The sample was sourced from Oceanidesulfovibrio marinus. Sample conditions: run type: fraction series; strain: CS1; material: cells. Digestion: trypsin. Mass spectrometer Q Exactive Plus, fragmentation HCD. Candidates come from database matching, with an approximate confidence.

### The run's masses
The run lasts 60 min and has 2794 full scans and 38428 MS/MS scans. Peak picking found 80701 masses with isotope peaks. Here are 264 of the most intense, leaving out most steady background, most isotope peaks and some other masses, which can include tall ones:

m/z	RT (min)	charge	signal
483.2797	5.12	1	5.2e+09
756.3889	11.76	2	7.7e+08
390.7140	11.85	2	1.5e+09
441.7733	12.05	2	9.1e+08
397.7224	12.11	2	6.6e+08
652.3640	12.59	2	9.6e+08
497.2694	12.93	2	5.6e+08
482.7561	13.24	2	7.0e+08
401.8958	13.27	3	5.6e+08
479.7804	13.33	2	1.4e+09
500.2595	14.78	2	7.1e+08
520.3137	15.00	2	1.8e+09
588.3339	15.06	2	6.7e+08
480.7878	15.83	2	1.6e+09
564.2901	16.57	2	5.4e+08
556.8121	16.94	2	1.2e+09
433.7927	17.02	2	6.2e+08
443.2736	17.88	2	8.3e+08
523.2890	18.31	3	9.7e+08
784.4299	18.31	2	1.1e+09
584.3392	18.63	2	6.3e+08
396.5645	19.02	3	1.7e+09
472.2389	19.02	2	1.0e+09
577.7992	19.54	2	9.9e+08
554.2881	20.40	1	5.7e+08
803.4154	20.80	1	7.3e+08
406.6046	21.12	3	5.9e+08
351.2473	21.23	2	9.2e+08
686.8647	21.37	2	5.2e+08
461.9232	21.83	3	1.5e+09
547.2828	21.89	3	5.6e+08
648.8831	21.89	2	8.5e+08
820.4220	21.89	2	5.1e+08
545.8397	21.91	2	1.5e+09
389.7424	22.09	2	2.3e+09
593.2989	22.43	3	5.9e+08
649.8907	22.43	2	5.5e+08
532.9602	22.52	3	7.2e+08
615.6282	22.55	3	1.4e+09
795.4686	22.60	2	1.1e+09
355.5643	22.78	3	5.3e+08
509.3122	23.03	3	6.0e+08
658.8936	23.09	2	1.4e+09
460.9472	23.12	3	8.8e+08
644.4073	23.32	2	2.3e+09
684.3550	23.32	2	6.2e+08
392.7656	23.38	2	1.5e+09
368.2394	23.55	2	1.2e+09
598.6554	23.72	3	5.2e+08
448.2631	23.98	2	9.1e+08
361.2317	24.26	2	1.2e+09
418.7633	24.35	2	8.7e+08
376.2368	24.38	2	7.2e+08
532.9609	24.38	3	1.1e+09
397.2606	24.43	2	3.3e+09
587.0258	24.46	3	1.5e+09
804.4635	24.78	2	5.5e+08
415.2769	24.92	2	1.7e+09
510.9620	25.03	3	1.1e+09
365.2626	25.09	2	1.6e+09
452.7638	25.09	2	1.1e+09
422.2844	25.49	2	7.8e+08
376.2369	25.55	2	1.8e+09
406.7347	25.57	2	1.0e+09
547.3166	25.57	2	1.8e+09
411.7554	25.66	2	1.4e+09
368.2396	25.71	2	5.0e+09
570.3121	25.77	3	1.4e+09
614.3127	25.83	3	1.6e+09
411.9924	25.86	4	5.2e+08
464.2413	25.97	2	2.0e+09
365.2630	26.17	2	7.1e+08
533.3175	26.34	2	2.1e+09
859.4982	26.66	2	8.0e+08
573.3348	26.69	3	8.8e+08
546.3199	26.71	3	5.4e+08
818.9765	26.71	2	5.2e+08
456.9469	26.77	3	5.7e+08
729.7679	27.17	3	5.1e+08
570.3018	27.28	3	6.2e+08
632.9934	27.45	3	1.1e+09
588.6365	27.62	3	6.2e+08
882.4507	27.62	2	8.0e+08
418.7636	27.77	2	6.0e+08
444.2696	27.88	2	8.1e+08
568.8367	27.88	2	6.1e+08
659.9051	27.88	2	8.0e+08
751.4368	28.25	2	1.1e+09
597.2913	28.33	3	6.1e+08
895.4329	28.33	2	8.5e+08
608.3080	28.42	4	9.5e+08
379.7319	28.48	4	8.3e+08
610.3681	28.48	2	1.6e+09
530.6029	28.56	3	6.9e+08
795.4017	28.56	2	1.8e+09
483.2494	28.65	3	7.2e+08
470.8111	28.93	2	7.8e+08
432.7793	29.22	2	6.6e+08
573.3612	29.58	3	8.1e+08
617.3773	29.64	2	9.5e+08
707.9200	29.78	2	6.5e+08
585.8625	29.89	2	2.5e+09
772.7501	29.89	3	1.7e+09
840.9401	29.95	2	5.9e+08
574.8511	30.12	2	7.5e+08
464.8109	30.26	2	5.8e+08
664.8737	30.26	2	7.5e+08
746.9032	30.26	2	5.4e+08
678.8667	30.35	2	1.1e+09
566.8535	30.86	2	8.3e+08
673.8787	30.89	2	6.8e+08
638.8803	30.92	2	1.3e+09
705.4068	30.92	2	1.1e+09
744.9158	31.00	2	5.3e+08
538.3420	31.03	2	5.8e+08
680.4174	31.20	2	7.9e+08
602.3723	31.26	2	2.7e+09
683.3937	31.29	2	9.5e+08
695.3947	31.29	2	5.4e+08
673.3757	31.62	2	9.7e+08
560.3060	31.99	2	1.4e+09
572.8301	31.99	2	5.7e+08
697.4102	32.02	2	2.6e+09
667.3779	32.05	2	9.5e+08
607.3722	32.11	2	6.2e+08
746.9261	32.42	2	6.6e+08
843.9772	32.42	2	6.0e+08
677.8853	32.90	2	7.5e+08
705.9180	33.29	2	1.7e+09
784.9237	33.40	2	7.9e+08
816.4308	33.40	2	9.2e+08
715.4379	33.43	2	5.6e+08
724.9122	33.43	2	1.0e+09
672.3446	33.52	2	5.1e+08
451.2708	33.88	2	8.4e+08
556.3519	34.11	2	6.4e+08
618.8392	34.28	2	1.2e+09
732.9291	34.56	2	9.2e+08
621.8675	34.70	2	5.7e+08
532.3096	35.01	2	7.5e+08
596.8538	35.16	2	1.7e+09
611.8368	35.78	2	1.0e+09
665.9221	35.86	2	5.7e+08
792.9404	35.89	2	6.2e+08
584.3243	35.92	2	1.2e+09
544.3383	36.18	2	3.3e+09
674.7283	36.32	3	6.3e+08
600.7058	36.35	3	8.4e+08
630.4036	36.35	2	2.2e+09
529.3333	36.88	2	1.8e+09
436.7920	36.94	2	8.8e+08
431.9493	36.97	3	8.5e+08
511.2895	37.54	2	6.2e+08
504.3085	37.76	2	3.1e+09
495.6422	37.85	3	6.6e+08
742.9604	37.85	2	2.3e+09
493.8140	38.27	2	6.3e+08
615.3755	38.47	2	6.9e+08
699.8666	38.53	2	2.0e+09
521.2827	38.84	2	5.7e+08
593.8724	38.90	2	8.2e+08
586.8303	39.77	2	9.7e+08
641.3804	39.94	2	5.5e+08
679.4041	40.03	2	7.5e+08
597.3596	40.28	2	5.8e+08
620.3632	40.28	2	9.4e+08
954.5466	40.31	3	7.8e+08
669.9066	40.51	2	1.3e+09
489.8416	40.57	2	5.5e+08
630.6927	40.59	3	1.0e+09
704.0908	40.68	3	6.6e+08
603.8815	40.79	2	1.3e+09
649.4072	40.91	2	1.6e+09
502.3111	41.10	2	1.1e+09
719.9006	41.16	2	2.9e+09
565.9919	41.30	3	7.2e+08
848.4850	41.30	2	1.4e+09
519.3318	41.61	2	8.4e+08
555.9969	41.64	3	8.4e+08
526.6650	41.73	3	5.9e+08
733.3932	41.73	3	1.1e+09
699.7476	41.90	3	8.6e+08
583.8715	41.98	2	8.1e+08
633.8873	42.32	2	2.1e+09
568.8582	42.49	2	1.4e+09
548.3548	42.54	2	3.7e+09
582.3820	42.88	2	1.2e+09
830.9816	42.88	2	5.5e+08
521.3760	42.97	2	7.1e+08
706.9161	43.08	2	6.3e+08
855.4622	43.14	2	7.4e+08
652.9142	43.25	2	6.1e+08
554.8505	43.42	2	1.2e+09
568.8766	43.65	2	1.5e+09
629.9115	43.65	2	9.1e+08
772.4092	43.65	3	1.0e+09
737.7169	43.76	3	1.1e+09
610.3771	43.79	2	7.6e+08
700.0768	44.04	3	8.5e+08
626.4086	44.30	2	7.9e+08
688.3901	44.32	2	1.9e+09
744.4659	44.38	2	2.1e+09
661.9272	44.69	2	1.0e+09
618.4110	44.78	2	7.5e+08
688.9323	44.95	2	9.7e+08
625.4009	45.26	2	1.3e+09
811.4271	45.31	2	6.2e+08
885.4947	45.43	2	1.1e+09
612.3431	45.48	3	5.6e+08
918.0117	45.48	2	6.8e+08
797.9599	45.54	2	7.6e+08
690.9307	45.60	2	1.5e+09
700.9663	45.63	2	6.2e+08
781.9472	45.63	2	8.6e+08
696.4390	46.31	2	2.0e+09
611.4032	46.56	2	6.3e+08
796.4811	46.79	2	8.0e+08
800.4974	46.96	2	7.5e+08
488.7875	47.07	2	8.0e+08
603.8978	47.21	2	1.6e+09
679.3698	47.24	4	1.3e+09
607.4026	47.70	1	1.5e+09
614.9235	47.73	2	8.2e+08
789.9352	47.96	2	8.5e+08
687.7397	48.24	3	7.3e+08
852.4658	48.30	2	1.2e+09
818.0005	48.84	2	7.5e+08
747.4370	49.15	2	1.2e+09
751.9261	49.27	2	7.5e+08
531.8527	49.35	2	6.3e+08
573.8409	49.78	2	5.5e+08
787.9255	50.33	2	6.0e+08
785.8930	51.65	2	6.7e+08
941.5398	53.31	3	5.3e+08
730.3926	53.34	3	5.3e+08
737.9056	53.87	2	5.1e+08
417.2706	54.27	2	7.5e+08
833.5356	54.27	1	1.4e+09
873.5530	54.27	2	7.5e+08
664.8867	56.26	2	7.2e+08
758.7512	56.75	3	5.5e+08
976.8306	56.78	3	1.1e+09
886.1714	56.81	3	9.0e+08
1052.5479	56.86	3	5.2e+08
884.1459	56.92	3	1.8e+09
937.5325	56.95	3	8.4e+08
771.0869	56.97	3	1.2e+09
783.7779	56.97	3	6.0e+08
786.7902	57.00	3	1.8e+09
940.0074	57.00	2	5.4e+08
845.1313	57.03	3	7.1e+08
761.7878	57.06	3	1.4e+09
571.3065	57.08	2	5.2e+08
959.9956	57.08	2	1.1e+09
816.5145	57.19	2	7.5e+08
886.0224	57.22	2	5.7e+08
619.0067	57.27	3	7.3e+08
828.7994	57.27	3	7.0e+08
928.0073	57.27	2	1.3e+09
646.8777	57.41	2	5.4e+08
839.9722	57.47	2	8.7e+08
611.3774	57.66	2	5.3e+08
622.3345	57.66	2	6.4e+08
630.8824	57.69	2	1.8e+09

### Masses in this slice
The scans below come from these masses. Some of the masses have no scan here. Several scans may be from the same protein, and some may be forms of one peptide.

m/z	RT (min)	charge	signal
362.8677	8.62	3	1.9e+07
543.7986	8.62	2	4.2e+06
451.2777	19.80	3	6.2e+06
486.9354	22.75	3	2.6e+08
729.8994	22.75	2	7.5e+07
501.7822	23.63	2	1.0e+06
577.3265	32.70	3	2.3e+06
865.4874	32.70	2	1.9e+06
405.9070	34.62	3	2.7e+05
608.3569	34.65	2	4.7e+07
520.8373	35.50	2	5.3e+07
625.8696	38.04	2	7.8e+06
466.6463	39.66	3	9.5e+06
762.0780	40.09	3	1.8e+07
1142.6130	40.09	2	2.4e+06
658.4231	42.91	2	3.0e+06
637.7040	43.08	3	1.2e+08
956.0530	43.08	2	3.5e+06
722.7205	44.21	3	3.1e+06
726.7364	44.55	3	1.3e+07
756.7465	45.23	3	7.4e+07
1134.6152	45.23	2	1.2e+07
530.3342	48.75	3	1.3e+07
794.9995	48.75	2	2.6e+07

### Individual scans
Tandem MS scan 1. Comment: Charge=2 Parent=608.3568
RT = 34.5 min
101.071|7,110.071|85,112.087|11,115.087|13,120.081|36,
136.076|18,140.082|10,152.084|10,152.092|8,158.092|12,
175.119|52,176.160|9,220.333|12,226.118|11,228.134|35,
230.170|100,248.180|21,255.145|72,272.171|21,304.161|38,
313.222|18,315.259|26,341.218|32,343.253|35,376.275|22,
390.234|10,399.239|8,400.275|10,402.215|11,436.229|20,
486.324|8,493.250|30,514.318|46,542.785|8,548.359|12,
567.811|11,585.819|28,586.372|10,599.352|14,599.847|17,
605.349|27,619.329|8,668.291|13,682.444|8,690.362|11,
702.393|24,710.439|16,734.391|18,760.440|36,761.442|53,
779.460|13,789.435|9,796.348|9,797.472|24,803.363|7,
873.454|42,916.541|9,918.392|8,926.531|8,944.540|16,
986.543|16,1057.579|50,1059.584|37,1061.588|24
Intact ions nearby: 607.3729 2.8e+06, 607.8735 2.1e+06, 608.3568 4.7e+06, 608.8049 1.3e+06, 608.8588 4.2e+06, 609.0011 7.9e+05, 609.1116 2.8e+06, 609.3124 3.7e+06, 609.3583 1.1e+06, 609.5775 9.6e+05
Peak annotations: intact tag at 230.170, y2-NH3 at 255.145, y1 at 175.119, b3 at 514.318, y8 at 873.454, Imm-F at 120.081, b1 at 343.253, a1 at 315.259, b6 at 797.472, y6 at 702.393, y2 at 272.171, p-NH3 2+ at 599.847, b5 at 710.439, b7 at 944.540, p-H2O 2+ at 599.352, b6-H2O at 779.460, y1-NH3 at 158.092, y3-NH3 at 402.215, Imm-R-NH3 at 112.087, b2 at 400.275, a7 at 916.541, b7-H2O at 926.531, a5 at 682.444, a3 at 486.324
Interpretation: (+229.16)-IGNPVSFPR, firm, 99%

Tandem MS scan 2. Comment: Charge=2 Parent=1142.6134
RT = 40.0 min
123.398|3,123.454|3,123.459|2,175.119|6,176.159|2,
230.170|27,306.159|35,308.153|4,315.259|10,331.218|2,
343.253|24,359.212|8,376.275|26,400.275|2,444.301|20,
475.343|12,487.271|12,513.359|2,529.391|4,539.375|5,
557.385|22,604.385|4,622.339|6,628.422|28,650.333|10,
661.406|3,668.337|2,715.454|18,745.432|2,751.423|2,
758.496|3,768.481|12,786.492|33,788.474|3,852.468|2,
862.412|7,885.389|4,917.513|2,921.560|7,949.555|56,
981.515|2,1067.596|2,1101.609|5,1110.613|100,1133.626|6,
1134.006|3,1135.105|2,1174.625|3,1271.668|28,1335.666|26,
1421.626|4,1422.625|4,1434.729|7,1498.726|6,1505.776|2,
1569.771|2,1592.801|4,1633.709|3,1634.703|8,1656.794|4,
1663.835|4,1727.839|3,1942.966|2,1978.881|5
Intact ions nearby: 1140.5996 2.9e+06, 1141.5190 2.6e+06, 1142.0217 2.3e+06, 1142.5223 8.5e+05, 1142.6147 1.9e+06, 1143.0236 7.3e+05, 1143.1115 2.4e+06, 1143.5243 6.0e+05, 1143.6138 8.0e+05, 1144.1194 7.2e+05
Peak annotations: p-CH4SO 2+ at 1110.613, b7 at 949.555, b6 at 786.492, b4 at 628.422, y10-CH4SO at 1271.668, intact tag at 230.170, y10 at 1335.666, y1 at 376.275, b1 at 343.253, b3 at 557.385, b2 at 444.301, b5 at 715.454, y2 at 475.343, b6-H2O at 768.481, a1 at 315.259, a7 at 921.560, y11-CH4SO at 1434.729, y11 at 1498.726, b3-H2O at 539.375, y13 at 1656.794, y3 at 604.385, y14-CH4SO at 1663.835, y13-CH4SO at 1592.801, a3 at 529.391, y5-CH4SO at 788.474, y14 at 1727.839, a6 at 758.496, y12 at 1569.771, y6-CH4SO at 917.513, y12-CH4SO at 1505.776, y10 2+ at 668.337, y5 at 852.468, y6 at 981.515, y4 at 751.423
Interpretation: (+229.16)-ITIASAYPGAEETM(+15.99)EVK(+229.16), firm, 99%

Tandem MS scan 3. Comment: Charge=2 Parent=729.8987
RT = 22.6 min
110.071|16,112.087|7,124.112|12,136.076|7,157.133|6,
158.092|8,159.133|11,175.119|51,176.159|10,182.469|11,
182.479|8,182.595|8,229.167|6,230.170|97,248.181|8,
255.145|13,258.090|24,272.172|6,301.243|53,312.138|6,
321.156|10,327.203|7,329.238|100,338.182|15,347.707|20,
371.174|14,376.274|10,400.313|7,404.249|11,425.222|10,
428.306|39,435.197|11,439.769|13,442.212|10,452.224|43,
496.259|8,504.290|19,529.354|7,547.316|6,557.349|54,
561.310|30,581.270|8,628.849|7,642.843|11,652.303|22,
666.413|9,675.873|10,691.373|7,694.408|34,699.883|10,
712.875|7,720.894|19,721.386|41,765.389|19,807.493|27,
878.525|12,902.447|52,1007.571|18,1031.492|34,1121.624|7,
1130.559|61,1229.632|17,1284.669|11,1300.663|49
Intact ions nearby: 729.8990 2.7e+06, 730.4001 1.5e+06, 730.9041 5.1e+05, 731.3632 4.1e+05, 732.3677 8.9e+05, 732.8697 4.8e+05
Peak annotations: b1 at 329.238, intact tag at 230.170, y9 at 1130.559, b3 at 557.349, a1 at 301.243, y7 at 902.447, y1 at 175.119, y3 at 452.224, p-NH3 2+ at 721.386, b2 at 428.306, y8 at 1031.492, b4 at 694.408, b8 2+ at 561.310, b5 at 807.493, y5 at 652.303, y6 at 765.389, b7 2+ at 504.290, p-H2O 2+ at 720.894, b7 at 1007.571, Imm-H at 110.071, y2 at 338.182, b6 2+ at 439.769, b6 at 878.525, y3-NH3 at 435.197, b5 2+ at 404.249, b9 2+ at 642.843, b9 at 1284.669, y2-NH3 at 321.156, a4 at 666.413, y1-NH3 at 158.092, y4 at 581.270, Imm-R-NH3 at 112.087, a2 at 400.313, b8 at 1121.624, Imm-Y at 136.076, a3 at 529.354
Interpretation: (+229.16)-VVEHLAENYR, firm, 99%

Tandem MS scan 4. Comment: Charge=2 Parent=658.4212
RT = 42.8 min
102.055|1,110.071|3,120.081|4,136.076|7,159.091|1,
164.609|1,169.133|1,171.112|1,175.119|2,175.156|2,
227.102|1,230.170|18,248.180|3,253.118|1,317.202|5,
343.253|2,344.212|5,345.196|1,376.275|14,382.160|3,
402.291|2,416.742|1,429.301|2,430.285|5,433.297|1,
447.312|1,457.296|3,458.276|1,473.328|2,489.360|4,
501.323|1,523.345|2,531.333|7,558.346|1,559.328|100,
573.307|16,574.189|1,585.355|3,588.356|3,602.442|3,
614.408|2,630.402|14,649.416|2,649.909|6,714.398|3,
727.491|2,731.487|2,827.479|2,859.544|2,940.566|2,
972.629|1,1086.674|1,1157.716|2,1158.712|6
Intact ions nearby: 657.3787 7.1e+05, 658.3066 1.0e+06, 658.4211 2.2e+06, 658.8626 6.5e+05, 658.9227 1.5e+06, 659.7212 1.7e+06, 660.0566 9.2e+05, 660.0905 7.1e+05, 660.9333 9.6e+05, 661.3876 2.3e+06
Peak annotations: intact tag at 230.170, y1 at 376.275, p-NH3 2+ at 649.909, b1 at 344.212, y2 at 489.360, y3 at 602.442, b2 at 457.296, b4 at 714.398, b3 at 585.355, b5 at 827.479, y4 at 731.487, b6 at 940.566, y5 at 859.544, a2 at 429.301, p-H2O 2+ at 649.416, y6 at 972.629, Imm-E at 102.055
Interpretation: (+229.16)-NLQELLK(+229.16), firm, 99%

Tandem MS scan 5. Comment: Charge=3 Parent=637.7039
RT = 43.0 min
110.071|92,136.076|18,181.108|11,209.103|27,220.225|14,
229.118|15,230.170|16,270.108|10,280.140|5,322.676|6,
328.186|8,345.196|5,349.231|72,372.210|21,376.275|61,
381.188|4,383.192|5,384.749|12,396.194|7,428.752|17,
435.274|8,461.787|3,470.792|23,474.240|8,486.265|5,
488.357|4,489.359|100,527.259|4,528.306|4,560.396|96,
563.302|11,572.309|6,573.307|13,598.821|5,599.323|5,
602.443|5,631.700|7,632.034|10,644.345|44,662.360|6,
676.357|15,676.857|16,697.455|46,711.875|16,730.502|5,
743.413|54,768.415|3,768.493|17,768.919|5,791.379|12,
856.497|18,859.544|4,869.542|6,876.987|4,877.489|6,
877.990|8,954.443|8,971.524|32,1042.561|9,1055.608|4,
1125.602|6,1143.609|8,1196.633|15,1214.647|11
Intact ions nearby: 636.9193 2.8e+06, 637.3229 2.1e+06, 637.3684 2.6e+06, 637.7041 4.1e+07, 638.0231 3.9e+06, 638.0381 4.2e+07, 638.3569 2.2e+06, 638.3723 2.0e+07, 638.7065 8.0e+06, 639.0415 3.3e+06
Peak annotations: y2 at 489.359, y3 at 560.396, Imm-H at 110.071, y4 2+ at 349.231, y1 at 376.275, b5 at 743.413, y4 at 697.455, b4 at 644.345, b7 at 971.524, int(AH) at 209.103, y7 2+ at 470.792, b6 at 856.497, y5 at 768.493, b12 2+ at 711.875, intact tag at 230.170, b11 2+ iso1 at 676.857, int(EV) at 229.118, b11 2+ at 676.357, b10-H2O at 1196.633, b3 at 573.307, y5 2+ at 384.749, b10 at 1214.647, int(AH-CO) at 181.108, p-H2O 3+ iso1 at 632.034, b8 at 1042.561, int(VLD) at 328.186, b2 at 474.240, y6 2+ at 435.274, b9 at 1143.609, p-H2O 3+ at 631.700, y6 at 869.542, b9-H2O at 1125.602, int(AHA) at 280.140, b13 2+ iso1 at 768.919, b1 at 345.196, y8 2+ at 528.306, int(ATAH) at 381.188, y8 at 1055.608, y7-H2O 2+ at 461.787, b13 2+ at 768.415
Interpretation: (+229.16)-DEVAVLDATAHALK(+229.16), firm, 99%
Probable co-eluting peptide: (+229.16)-EVADM(+15.99)YVEGAILK(+229.16), charge 3, m/z 638.02; its peaks: y3 at 602.443, y5 at 730.502, b5 at 791.379, y6 at 859.544, b6 at 954.443

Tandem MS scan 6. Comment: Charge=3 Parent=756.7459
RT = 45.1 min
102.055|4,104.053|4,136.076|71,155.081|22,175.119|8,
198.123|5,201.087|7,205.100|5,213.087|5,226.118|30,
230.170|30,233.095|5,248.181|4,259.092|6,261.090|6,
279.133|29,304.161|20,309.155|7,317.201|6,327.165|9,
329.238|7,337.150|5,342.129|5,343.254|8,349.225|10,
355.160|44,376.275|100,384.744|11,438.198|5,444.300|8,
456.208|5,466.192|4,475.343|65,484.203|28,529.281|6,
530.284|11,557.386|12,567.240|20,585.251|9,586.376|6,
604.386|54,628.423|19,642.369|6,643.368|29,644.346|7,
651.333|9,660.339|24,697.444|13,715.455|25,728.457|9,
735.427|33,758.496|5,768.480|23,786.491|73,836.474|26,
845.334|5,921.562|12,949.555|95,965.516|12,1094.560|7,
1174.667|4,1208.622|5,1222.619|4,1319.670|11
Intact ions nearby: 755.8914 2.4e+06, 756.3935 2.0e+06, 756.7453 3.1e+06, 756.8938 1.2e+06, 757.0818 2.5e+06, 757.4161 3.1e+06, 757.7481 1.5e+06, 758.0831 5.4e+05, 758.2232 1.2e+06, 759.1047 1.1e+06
Against scan 2, this peptide measures about 16.00 Da lighter. Recurring here: scan 2's b3, b4, b5, b6, b7, y1, y2 and y3. Shifted by that mass, divided by the ion's charge: that scan's y4 to 735.427, y5 to 836.474, y6 to 965.516, y10 to 1319.670, y10 2+ to 660.339.
Peak annotations: y1 at 376.275, b7 at 949.555, b6 at 786.491, Imm-Y at 136.076, y2 at 475.343, y3 at 604.386, int(PGAE) at 355.160, y4 at 735.427, int(PGA) at 226.118, intact tag at 230.170, int(PGAEE) at 484.203, y5 at 836.474, b5 at 715.455, y10 2+ at 660.339, b6-H2O at 768.480, int(PG) at 155.081, b4 at 628.423, b5-H2O at 697.444, b3 at 557.386, y6 at 965.516, a7 at 921.562, y10 at 1319.670, y10-H2O 2+ at 651.333, int(PGAEET) at 585.251, b2 at 444.300, b1 at 343.254, y7 at 1094.560, int(AE) at 201.087, y3-H2O at 586.376, int(EE) at 259.092, int(ME) at 261.090, int(TM-CO) at 205.100, int(TM) at 233.095, a6 at 758.496, b10 at 1174.667, y9 at 1222.619, Imm-M at 104.053, Imm-E at 102.055
Interpretation: (+229.16)-ITIASAYPGAEETMEVK(+229.16), firm, 99%

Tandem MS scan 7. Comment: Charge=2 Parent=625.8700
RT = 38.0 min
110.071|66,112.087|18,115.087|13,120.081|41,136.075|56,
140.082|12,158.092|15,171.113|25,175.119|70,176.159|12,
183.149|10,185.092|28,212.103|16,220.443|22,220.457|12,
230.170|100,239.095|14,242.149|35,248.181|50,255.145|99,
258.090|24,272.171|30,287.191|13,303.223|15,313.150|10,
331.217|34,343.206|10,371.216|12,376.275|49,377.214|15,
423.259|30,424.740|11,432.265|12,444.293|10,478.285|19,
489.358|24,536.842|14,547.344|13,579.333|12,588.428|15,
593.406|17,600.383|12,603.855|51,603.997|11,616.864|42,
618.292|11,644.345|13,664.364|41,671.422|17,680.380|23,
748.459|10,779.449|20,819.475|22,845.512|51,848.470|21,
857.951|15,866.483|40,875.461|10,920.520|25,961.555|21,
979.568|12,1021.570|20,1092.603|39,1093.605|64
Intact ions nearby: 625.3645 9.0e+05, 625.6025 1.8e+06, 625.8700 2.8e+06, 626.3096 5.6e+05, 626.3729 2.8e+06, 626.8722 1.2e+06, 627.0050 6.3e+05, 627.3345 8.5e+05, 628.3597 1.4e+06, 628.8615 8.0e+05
Peak annotations: intact tag at 230.170, y2-NH3 at 255.145, y1 at 175.119, p-H2O 2+ at 616.864, Imm-F at 120.081, b6 at 866.483, b1 at 331.217, y2 at 272.171, y8 at 920.520, b4 at 680.380, y7 at 819.475, b6-H2O at 848.470, b7-H2O at 961.555, b5 at 779.449, Imm-R-NH3 at 112.087, a1 at 303.223, y1-NH3 at 158.092, b7 at 979.568, b2 at 432.265, b3 at 579.333
Interpretation: (+229.16)-TTFTVSLPR, firm, 99%

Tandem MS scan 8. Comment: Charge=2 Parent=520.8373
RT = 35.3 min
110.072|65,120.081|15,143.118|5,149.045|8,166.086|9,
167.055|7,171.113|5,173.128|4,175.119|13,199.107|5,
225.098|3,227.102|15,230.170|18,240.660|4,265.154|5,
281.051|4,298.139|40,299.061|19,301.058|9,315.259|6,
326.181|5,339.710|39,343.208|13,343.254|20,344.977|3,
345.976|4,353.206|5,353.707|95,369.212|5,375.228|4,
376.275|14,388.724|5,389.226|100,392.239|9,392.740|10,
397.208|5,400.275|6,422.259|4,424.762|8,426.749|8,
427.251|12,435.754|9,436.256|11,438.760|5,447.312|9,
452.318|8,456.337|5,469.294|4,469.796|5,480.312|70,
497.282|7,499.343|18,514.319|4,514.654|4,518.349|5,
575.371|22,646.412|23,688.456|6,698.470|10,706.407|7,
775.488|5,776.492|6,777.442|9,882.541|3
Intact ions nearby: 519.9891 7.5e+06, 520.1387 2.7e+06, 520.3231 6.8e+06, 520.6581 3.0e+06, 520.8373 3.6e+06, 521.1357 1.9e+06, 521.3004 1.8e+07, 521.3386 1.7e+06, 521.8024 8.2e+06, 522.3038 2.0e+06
Peak annotations: b1 at 343.254, intact tag at 230.170, y3 at 343.208, y1 at 175.119, b4 at 698.470, a1 at 315.259, y3-NH3 at 326.181, b2 at 456.337
Interpretation: (+229.16)-LLIEPAR, good, 90%

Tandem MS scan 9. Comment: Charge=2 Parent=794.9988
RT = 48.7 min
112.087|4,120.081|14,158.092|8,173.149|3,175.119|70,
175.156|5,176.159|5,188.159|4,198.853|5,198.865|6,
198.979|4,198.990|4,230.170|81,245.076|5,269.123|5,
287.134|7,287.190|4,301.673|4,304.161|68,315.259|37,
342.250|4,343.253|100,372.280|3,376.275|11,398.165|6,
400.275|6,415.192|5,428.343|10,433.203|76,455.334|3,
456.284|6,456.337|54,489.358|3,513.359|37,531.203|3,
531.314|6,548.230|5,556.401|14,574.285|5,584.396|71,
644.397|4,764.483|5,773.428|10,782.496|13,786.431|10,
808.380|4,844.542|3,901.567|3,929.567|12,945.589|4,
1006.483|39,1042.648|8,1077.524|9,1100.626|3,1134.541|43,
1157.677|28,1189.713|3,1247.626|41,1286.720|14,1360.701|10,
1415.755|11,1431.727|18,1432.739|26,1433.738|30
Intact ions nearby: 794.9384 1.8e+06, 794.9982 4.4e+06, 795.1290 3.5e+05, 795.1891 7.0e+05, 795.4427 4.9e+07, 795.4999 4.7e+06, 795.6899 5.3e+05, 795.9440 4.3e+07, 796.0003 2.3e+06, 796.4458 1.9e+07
Peak annotations: intact tag at 230.170, y1 at 376.275, b2 at 400.275, b3 at 531.314, b1 at 287.190, y8 at 945.589, b4 at 644.397, y10 at 1189.713, y7 at 844.542, b10 at 1100.626, y2 at 489.358, a2 at 372.280
Interpretation: (+229.16)-GIMLTGGGALLK(+229.16), good, 90%
Probable co-eluting peptide: (+229.16)-LLGAPTFLDEER, charge 2, m/z 795.44; its peaks: y1 at 175.119, y2 at 304.161, y3 at 433.203, b2 at 456.337, b3 at 513.359, y4 at 548.230, b4 at 584.396, b6 at 782.496, y6 at 808.380, b7 at 929.567, y8 at 1006.483, b8 at 1042.648, y9 at 1077.524, y10 at 1134.541, b9 at 1157.677, y11 at 1247.626, b10 at 1286.720, b11 at 1415.755

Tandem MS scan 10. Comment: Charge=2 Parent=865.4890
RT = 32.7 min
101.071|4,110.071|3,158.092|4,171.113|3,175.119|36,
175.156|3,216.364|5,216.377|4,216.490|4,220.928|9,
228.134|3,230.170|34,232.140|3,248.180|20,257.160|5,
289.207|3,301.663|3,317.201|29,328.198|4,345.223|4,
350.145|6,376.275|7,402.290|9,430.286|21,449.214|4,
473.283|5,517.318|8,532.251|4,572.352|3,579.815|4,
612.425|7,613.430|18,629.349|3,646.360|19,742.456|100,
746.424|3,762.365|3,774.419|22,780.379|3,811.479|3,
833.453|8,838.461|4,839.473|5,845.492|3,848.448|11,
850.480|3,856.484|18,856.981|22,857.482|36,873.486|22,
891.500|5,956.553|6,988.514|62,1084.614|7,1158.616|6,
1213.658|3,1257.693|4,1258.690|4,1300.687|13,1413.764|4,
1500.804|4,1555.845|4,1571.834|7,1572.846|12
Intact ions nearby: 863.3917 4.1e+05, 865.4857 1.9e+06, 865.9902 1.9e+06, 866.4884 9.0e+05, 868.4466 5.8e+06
Peak annotations: y7 at 742.456, b7 at 988.514, y1 at 175.119, y8 at 857.482, intact tag at 230.170, b1 at 317.201, b6 at 873.486, b5 at 774.419, p-H2O 2+ iso1 at 856.981, b2 at 430.286, b4 at 646.360, p-H2O 2+ at 856.484, y12 at 1300.687, a2 at 402.290, b3 at 517.318, y10 at 1084.614, b9 at 1158.616, y9 at 956.553, y4 at 473.283, y8-H2O at 839.473, y2-NH3 at 257.160, y13 at 1413.764, b10 iso1 at 1258.690, y1-NH3 at 158.092, y3 at 345.223, y3-NH3 at 328.198, Imm-Q at 101.071, b13 at 1555.845, b10 at 1257.693, a5 at 746.424, int(QV) at 228.134, y11 at 1213.658, y5 at 572.352, a1 at 289.207, a6 at 845.492, int(GI) at 171.113
Interpretation: (+229.16)-SISEQVDGIVQAVR, firm, 99%

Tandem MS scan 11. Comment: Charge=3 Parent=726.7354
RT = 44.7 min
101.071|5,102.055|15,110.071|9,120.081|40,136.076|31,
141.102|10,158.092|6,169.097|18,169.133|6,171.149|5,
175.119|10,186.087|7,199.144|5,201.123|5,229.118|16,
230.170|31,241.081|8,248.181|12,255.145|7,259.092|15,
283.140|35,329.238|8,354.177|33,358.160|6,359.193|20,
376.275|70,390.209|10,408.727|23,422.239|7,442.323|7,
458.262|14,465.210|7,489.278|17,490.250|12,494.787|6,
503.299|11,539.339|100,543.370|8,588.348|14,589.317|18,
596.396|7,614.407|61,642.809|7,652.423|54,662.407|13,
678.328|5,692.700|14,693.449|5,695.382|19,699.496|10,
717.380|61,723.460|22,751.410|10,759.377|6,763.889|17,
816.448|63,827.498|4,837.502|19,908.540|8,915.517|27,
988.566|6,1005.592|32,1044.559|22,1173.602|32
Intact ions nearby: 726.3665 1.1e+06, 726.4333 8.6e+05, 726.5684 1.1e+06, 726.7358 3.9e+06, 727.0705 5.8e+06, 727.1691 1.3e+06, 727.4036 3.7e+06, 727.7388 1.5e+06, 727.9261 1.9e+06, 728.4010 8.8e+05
Peak annotations: y2 at 539.339, y1 at 376.275, b5 at 816.448, b4 at 717.380, y3 at 652.423, int(PAN) at 283.140, int(PANA) at 354.177, y7 at 1005.592, b8 at 1173.602, intact tag at 230.170, Imm-Y at 136.076, b6 at 915.517, y4 at 723.460, b7 at 1044.559, y5 at 837.502, b3 at 589.317, int(PA) at 169.097, int(EV) at 229.118, int(EE) at 259.092, Imm-E at 102.055, b2 at 490.250, y7 2+ at 503.299, int(PA-CO) at 141.102, int(EE-H2O) at 241.081, y6 at 908.540, int(AN) at 186.087, int(AN-CO) at 158.092, int(VEE) at 358.160, y7-NH3 2+ at 494.787, y7-NH3 at 988.566, Imm-Q at 101.071, int(EV-CO) at 201.123, int(VV) at 199.144, int(VV-CO) at 171.149
Interpretation: (+229.16)-MEVQVVEEPANALYK(+229.16), firm, 99%

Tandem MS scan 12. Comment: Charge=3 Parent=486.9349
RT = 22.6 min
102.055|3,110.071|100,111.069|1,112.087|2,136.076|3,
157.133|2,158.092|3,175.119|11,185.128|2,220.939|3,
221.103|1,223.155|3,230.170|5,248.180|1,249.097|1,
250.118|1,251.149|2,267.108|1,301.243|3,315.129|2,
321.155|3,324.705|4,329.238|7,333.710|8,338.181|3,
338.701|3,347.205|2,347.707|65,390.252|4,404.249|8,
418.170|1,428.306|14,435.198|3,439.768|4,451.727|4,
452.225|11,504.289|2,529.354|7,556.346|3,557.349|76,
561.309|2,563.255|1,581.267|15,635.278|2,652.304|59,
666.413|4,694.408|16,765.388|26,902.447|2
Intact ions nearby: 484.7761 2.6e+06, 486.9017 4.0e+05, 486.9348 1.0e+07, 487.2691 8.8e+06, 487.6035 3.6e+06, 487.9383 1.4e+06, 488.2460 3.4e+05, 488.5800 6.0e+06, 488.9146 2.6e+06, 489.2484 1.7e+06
The same neutral mass as scan 3, at another charge and at about the same time. Shared peaks include that scan's b8 2+, y1, y2, y3, y4, y5, y6 and y7.
Peak annotations: Imm-H at 110.071, b3 at 557.349, b4 2+ at 347.707, y5 at 652.304, y6 at 765.388, b4 at 694.408, y4 at 581.267, b2 at 428.306, y1 at 175.119, y3 at 452.225, b5 2+ at 404.249, b1 at 329.238, a3 at 529.354, intact tag at 230.170, y7 2+ at 451.727, a4 at 666.413, b6 2+ at 439.768, y2-NH3 at 321.155, Imm-Y at 136.076, Imm-E at 102.055, y1-NH3 at 158.092, b4-H2O 2+ at 338.701, a1 at 301.243, int(HL-CO) at 223.155, y3-NH3 at 435.198, y2 at 338.181, int(HL) at 251.149, Imm-R-NH3 at 112.087, int(LA) at 185.128, y5-NH3 at 635.278, int(LA-CO) at 157.133, int(AEN) at 315.129, y7 at 902.447, b8 2+ at 561.309, b7 2+ at 504.289, y4-H2O at 563.255, int(EH) at 267.108, int(EH-H2O) at 249.097
Interpretation: (+229.16)-VVEHLAENYR, firm, 99%

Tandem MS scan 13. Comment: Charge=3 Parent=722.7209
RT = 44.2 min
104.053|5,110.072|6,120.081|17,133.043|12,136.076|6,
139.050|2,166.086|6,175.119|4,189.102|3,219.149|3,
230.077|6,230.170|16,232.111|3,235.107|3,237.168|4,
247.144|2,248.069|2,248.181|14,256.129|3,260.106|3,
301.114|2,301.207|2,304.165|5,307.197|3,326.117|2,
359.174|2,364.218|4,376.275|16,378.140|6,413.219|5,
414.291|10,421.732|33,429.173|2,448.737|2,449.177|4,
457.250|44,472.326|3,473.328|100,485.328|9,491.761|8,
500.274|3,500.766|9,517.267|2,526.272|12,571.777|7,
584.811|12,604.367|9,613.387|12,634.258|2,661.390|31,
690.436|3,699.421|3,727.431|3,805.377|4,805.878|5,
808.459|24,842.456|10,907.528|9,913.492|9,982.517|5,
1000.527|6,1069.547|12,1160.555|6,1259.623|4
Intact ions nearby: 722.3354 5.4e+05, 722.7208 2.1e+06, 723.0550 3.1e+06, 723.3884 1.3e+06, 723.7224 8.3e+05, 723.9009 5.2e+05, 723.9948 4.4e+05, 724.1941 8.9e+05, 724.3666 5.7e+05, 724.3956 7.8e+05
Peak annotations: y2 at 473.328, y4 at 661.390, y5 at 808.459, Imm-F at 120.081, y1 at 376.275, intact tag at 230.170, Imm-C(cam) at 133.043, b4 at 613.387, b2 at 414.291, b6 at 842.456, b3 at 485.328, b7 at 913.492, y6 at 907.528, y3 at 604.367, b9 at 1160.555, b8 at 1000.527, int(ND) at 230.077, b8-H2O at 982.517, int(VFG) at 304.165, Imm-M at 104.053, b10 at 1259.623, y2 2+ at 237.168, b5 at 727.431, int(C(+57.02)V-CO) at 232.111, int(C(+57.02)V) at 260.106, int(VF-CO) at 219.149, b1 at 301.207, int(NDA) at 301.114, int(SC(+57.02)) at 248.069, int(AQND) at 429.173, int(VF) at 247.144, int(C(+57.02)VV) at 359.174
Interpretation: (+229.16)-AIAQNDASC(+57.02)VVFGMPK(+229.16), firm, 99%

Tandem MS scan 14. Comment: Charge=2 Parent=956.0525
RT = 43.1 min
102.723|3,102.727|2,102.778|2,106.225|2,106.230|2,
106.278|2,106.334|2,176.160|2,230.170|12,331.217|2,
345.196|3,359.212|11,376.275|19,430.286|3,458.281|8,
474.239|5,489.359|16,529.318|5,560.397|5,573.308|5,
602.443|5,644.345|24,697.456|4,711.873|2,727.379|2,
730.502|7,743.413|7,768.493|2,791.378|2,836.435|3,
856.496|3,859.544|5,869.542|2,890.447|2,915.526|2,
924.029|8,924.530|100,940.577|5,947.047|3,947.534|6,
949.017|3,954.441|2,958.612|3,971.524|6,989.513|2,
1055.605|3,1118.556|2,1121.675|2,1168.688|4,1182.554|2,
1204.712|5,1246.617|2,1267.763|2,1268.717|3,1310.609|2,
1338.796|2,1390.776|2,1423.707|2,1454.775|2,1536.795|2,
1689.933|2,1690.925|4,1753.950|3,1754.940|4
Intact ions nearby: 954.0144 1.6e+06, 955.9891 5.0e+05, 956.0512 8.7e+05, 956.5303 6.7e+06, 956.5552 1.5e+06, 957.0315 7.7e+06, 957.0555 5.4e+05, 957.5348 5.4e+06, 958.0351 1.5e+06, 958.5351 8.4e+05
The same neutral mass as scan 5, in a different charge state and at about the same time. Shared peaks include that scan's b12 2+, y1, y2, y3, y4, y5, y6 and y8.
Peak annotations: b4 at 644.345, y1 at 376.275, y2 at 489.359, intact tag at 230.170, b5 at 743.413, b7 at 971.524, p-NH3 2+ at 947.534, b2 at 474.239, b3 at 573.308, y7 at 940.577, y3 at 560.397, y4 at 697.456, y9 at 1168.688, y8 at 1055.605, b1 at 345.196, p-H2O 2+ at 947.047, b6 at 856.496, y11 at 1338.796, y6 at 869.542, y5 at 768.493, y10 at 1267.763, b12 2+ at 711.873
Interpretation: (+229.16)-DEVAVLDATAHALK(+229.16), firm, 99%
Probable co-eluting peptide: (+229.16)-EVADM(+15.99)YVEGAILK(+229.16), charge 2, m/z 956.53; its peaks: b2 at 458.281, b3 at 529.318, y3 at 602.443, y5 at 730.502, b5 at 791.378, y6 at 859.544, b6 at 954.441, y7 at 958.612, y8 at 1121.675, b8 at 1182.554, y9 at 1268.717, b10 at 1310.609, y11 at 1454.775

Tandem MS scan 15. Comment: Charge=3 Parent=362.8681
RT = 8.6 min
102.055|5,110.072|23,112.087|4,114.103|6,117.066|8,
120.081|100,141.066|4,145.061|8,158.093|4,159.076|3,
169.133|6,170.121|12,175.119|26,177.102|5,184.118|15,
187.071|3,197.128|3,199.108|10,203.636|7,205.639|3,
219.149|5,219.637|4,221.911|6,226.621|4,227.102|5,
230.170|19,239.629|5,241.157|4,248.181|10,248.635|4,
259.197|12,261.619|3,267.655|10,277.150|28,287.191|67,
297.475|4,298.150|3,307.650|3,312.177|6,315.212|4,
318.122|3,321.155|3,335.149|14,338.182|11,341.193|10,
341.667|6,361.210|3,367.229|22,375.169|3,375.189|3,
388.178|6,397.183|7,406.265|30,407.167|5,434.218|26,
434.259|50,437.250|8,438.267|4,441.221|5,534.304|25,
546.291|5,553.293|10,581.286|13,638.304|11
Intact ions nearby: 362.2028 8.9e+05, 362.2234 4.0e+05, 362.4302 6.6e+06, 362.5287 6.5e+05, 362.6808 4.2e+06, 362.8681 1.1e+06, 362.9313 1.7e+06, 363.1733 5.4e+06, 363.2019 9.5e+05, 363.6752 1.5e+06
Peak annotations: b3 2+ at 277.150, y1 at 175.119, y4 at 534.304, Imm-H at 110.072, b1 at 367.229, intact tag at 230.170, b1 2+ at 184.118, y2 at 338.182, b3 at 553.293, y4 2+ at 267.655, y3 at 437.250, Imm-R-NH3 at 112.087, b2 at 438.267, y1-NH3 at 158.093, b2 2+ at 219.637, y2-NH3 at 321.155
Interpretation: (+229.16)-HADPVYR, firm, 98%

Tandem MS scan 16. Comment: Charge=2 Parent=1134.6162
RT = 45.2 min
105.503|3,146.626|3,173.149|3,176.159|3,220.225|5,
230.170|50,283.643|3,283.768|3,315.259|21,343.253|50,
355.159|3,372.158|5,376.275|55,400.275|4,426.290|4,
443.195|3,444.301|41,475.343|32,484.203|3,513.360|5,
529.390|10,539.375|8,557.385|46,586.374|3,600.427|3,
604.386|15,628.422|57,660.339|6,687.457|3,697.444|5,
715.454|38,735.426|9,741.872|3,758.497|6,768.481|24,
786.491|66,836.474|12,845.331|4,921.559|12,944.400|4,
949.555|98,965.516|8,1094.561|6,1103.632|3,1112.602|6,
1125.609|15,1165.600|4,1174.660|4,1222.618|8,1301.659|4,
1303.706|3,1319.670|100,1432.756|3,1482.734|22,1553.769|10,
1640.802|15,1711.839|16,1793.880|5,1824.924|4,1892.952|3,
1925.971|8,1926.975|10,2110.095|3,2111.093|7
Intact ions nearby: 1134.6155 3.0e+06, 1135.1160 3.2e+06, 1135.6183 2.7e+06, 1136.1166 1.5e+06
The same neutral mass as scan 6, at another charge and at about the same time. Shared peaks include that scan's y3, y4, y5, y6, y7, y9, y10 and y10 2+.
Peak annotations: y10 at 1319.670, b7 at 949.555, b6 at 786.491, b4 at 628.422, y1 at 376.275, b1 at 343.253, intact tag at 230.170, b3 at 557.385, b2 at 444.301, b5 at 715.454, y2 at 475.343, b6-H2O at 768.481, y11 at 1482.734, a1 at 315.259, y14 at 1711.839, y13 at 1640.802, p-H2O 2+ at 1125.609, y3 at 604.386, a7 at 921.559, y5 at 836.474, y12 at 1553.769, y16 iso1 at 1926.975, a3 at 529.390, y4 at 735.426, y9 at 1222.618, y6 at 965.516, b3-H2O at 539.375, y16 at 1925.971, y7 at 1094.561, y10 2+ at 660.339, a6 at 758.497, b15 at 1793.880, b5-H2O at 697.444, y15 at 1824.924, b10 at 1174.660, y8 at 1165.600, y10-H2O at 1301.659, b2-H2O at 426.290, a4 at 600.427, b11 at 1303.706, b9 at 1103.632, y11 2+ at 741.872, b16 at 1892.952, int(PGAEE) at 484.203, y3-H2O at 586.374, int(PGAE) at 355.159, b12 at 1432.756, a5 at 687.457
Interpretation: (+229.16)-ITIASAYPGAEETMEVK(+229.16), firm, 99%

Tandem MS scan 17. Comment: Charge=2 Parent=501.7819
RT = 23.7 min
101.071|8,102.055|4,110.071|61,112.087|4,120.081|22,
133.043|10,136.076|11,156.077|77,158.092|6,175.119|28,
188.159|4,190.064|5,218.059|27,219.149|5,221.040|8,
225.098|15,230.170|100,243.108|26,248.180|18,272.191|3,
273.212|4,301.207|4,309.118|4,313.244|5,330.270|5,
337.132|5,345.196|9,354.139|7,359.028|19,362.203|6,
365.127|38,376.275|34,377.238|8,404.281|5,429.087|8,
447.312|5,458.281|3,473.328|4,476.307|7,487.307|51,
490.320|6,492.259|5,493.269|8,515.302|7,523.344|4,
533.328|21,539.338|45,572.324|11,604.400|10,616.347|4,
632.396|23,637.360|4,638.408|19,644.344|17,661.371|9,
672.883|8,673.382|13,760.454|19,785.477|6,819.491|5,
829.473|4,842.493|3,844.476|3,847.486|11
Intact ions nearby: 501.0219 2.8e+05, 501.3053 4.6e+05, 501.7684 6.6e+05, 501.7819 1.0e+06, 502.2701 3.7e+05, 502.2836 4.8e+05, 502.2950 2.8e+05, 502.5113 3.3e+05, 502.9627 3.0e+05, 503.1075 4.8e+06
Peak annotations: intact tag at 230.170, y1 at 156.077, Imm-H at 110.071, y2 at 243.108, b4 at 632.396, Imm-F at 120.081, b3 at 533.328, b5 at 760.454, y2-H2O at 225.098, b6 at 847.486, a4 at 604.400, b1 at 377.238, Imm-Q at 101.071, p-NH3 2+ at 493.269, b2 at 476.307, y3-NH3 at 354.139, a6 at 819.491, b6-H2O at 829.473
Interpretation: (+229.16)-FVGVQSH, firm, 99%

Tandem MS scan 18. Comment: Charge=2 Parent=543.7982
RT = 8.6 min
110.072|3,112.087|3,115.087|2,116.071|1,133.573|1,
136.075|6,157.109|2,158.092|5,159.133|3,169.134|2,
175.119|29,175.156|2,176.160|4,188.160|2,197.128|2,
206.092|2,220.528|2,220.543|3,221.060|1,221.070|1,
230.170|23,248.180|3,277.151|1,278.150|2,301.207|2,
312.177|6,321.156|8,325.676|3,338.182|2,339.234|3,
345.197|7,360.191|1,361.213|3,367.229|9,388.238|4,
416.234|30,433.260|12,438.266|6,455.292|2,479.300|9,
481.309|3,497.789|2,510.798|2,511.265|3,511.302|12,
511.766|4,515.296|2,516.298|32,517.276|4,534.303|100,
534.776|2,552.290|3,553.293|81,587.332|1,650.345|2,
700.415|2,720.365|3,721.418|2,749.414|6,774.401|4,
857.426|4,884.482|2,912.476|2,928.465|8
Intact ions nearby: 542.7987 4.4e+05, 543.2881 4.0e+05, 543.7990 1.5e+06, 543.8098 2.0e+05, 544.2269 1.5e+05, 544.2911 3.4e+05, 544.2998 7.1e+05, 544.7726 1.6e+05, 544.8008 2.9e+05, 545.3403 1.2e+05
The same neutral mass as scan 15, in a different charge state and at about the same time. Recurring here: scan 15's b1, b2, b3, y1, y2 and y4.
Peak annotations: y4 at 534.303, b3 at 553.293, y1 at 175.119, intact tag at 230.170, b1 at 367.229, y2-NH3 at 321.156, b5 at 749.414, b2 at 438.266, Imm-Y at 136.075, y1-NH3 at 158.092, y4-NH3 at 517.276, b4 2+ at 325.676, y6 at 720.365, Imm-H at 110.072, a1 at 339.234, Imm-R-NH3 at 112.087, int(PV-CO) at 169.134, int(PV) at 197.128, a5 at 721.418, b6 at 912.476, a6 at 884.482, y2 at 338.182, y1-H2O at 157.109, b4 at 650.345, int(PVY) at 360.191
Interpretation: (+229.16)-HADPVYR, firm, 99%

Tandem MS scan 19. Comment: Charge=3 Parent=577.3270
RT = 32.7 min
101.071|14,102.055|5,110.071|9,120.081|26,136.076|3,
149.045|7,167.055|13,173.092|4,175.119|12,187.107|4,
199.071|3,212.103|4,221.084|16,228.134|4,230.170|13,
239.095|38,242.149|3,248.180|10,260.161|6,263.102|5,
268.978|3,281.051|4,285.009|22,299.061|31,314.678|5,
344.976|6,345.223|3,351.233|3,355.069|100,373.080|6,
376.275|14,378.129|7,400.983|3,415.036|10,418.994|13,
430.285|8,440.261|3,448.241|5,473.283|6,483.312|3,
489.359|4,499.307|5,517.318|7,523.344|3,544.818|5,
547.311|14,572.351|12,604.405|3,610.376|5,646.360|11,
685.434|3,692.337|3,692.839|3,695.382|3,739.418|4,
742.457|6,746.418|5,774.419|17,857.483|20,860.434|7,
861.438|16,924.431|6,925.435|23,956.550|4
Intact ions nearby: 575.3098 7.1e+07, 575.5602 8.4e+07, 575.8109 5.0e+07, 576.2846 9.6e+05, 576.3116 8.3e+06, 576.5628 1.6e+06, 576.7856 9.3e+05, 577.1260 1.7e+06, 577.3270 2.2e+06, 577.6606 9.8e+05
Same neutral mass as scan 10, at another charge and at about the same time. Shared peaks include that scan's b5, y1, y3, y4, y5, y7, y8 and y9.
Peak annotations: y8 at 857.483, b5 at 774.419, Imm-Q at 101.071, intact tag at 230.170, y5 at 572.351, y1 at 175.119, b4 at 646.360, b2 at 430.285, b3 at 517.318, y7 at 742.457, y4 at 473.283, b3-H2O at 499.307, Imm-E at 102.055, y9 at 956.550, y3 at 345.223, y6 at 685.434
Interpretation: (+229.16)-SISEQVDGIVQAVR, firm, 99%

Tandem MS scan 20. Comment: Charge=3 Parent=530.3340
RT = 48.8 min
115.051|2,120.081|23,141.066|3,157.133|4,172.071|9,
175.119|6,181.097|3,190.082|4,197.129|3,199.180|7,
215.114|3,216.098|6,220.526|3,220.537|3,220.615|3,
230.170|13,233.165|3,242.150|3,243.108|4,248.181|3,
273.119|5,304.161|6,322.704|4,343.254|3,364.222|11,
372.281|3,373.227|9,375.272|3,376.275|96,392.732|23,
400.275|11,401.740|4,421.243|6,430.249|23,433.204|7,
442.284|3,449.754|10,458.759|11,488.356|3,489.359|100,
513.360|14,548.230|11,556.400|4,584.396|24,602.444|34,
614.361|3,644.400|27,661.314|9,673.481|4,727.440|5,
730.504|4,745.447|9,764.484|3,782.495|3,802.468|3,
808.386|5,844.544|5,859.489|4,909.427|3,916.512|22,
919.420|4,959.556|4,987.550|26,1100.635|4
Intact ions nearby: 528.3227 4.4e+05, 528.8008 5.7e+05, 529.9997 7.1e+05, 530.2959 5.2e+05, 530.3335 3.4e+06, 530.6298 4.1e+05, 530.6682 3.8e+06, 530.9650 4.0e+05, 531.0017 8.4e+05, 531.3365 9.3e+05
Same neutral mass as scan 9, in a different charge state and at about the same time. Recurring here: scan 9's b2, b4, b10, y1, y2 and y7.
Peak annotations: y2 at 489.359, y1 at 376.275, y3 at 602.444, b4 at 644.400, b9 at 987.550, b8 at 916.512, intact tag at 230.170, b2 at 400.275, b5 at 745.447, int(GGG) at 172.071, int(TGG) at 216.098, int(TGGG) at 273.119, b5-H2O at 727.440, y7 at 844.544, a9 at 959.556, b7 at 859.489, int(GGGA) at 243.108, y5 at 730.504, y4 at 673.481, b10 at 1100.635, int(GAL) at 242.150, a2 at 372.281, b6 at 802.468, int(GG) at 115.051
Interpretation: (+229.16)-GIMLTGGGALLK(+229.16), good, 95%
Probable co-eluting peptide: (+229.16)-LLGAPTFLDEER, charge 3, m/z 530.63; its peaks: y1 at 175.119, y2 at 304.161, y3 at 433.204, b3 at 513.360, y4 at 548.230, b4 at 584.396, y5 at 661.314, b6 at 782.495, y6 at 808.386, y7 at 909.427

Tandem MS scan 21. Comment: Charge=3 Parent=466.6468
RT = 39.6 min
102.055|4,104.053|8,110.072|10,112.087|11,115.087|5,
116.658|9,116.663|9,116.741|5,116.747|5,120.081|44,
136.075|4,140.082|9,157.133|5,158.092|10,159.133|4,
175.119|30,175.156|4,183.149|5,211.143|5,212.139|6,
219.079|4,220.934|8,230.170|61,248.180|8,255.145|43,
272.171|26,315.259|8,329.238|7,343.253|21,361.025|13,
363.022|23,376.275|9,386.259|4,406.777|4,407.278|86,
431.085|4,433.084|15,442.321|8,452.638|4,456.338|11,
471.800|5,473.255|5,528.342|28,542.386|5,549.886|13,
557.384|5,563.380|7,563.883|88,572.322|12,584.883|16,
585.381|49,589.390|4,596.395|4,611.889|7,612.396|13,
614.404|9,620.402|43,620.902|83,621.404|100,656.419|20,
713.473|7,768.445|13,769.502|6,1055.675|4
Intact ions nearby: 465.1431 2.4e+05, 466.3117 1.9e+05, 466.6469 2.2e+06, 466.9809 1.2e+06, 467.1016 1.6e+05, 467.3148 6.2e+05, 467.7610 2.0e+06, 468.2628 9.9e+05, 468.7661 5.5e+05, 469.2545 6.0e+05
Peak annotations: no assignments
Interpretation: unassigned

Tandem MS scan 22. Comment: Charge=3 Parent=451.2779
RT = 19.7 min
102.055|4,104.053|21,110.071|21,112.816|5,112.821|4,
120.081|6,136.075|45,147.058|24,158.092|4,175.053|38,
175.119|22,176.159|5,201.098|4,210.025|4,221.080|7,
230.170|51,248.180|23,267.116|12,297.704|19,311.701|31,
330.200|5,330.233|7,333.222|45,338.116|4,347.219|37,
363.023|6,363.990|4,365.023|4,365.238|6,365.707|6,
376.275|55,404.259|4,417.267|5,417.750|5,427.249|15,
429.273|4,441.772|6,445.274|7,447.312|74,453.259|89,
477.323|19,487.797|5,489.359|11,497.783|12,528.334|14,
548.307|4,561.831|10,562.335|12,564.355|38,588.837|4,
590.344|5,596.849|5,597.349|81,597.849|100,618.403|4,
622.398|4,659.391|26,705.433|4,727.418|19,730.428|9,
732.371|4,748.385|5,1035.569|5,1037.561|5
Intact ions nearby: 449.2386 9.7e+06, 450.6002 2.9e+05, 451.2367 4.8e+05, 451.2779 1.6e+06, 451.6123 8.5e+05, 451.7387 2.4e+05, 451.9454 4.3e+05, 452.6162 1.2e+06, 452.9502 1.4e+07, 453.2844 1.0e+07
Peak annotations: no assignments
Interpretation: unassigned

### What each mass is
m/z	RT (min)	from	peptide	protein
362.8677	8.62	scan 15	(+229.16)-HADPVYR	thrC
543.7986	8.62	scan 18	(+229.16)-HADPVYR	thrC
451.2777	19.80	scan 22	unknown	-
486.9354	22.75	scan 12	(+229.16)-VVEHLAENYR	thrC
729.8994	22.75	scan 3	(+229.16)-VVEHLAENYR	thrC
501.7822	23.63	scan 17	(+229.16)-FVGVQSH	thrC
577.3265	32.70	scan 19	(+229.16)-SISEQVDGIVQAVR	mreB
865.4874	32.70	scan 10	(+229.16)-SISEQVDGIVQAVR	mreB
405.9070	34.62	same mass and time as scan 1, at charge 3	(+229.16)-IGNPVSFPR	thrC
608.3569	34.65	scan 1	(+229.16)-IGNPVSFPR	thrC
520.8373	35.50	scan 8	(+229.16)-LLIEPAR	thrC
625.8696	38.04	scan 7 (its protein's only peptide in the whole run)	(+229.16)-TTFTVSLPR	Histidine kinase domain-containing protein (A0A6P1ZL21) (rests on one peptide)
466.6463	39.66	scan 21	unknown	-
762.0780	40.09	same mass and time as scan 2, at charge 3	(+229.16)-ITIASAYPGAEETM(+15.99)EVK(+229.16)	mreB
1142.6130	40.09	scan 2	(+229.16)-ITIASAYPGAEETM(+15.99)EVK(+229.16)	mreB
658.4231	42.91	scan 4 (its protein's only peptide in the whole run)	(+229.16)-NLQELLK(+229.16)	Tripartite tricarboxylate transporter substrate binding protein (A0A6P1ZKE3) (rests on one peptide)
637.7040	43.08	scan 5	(+229.16)-DEVAVLDATAHALK(+229.16)	thrC
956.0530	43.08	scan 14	(+229.16)-DEVAVLDATAHALK(+229.16)	thrC
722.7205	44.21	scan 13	(+229.16)-AIAQNDASC(+57.02)VVFGMPK(+229.16)	cheB
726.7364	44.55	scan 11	(+229.16)-MEVQVVEEPANALYK(+229.16)	cheB
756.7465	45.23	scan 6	(+229.16)-ITIASAYPGAEETMEVK(+229.16)	mreB
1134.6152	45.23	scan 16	(+229.16)-ITIASAYPGAEETMEVK(+229.16)	mreB
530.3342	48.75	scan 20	(+229.16)-GIMLTGGGALLK(+229.16)	mreB
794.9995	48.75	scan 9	(+229.16)-GIMLTGGGALLK(+229.16)	mreB

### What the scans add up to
- Scans 1, 3, 5, 8, 12, 14, 15, 17 and 18: 6 peptides of Threonine synthase (thrC, A0A6P1ZHD2). These scans cover residues 206-215, 282-295, 322-330, 394-407 and 438-444 of its 471 residues.
- Scans 2, 6, 9, 10, 16, 19 and 20: 3 peptides of Cell shape-determining protein MreB (mreB, A0A6P1ZK34). These scans cover residues 221-237, 259-272 and 290-301 of its 345 residues.
- Scans 11 and 13: 2 peptides of Protein-glutamate methylesterase/protein-glutamine glutaminase (cheB, A0A6P1ZIT9). These scans cover residues 258-272 and 316-331 of its 359 residues.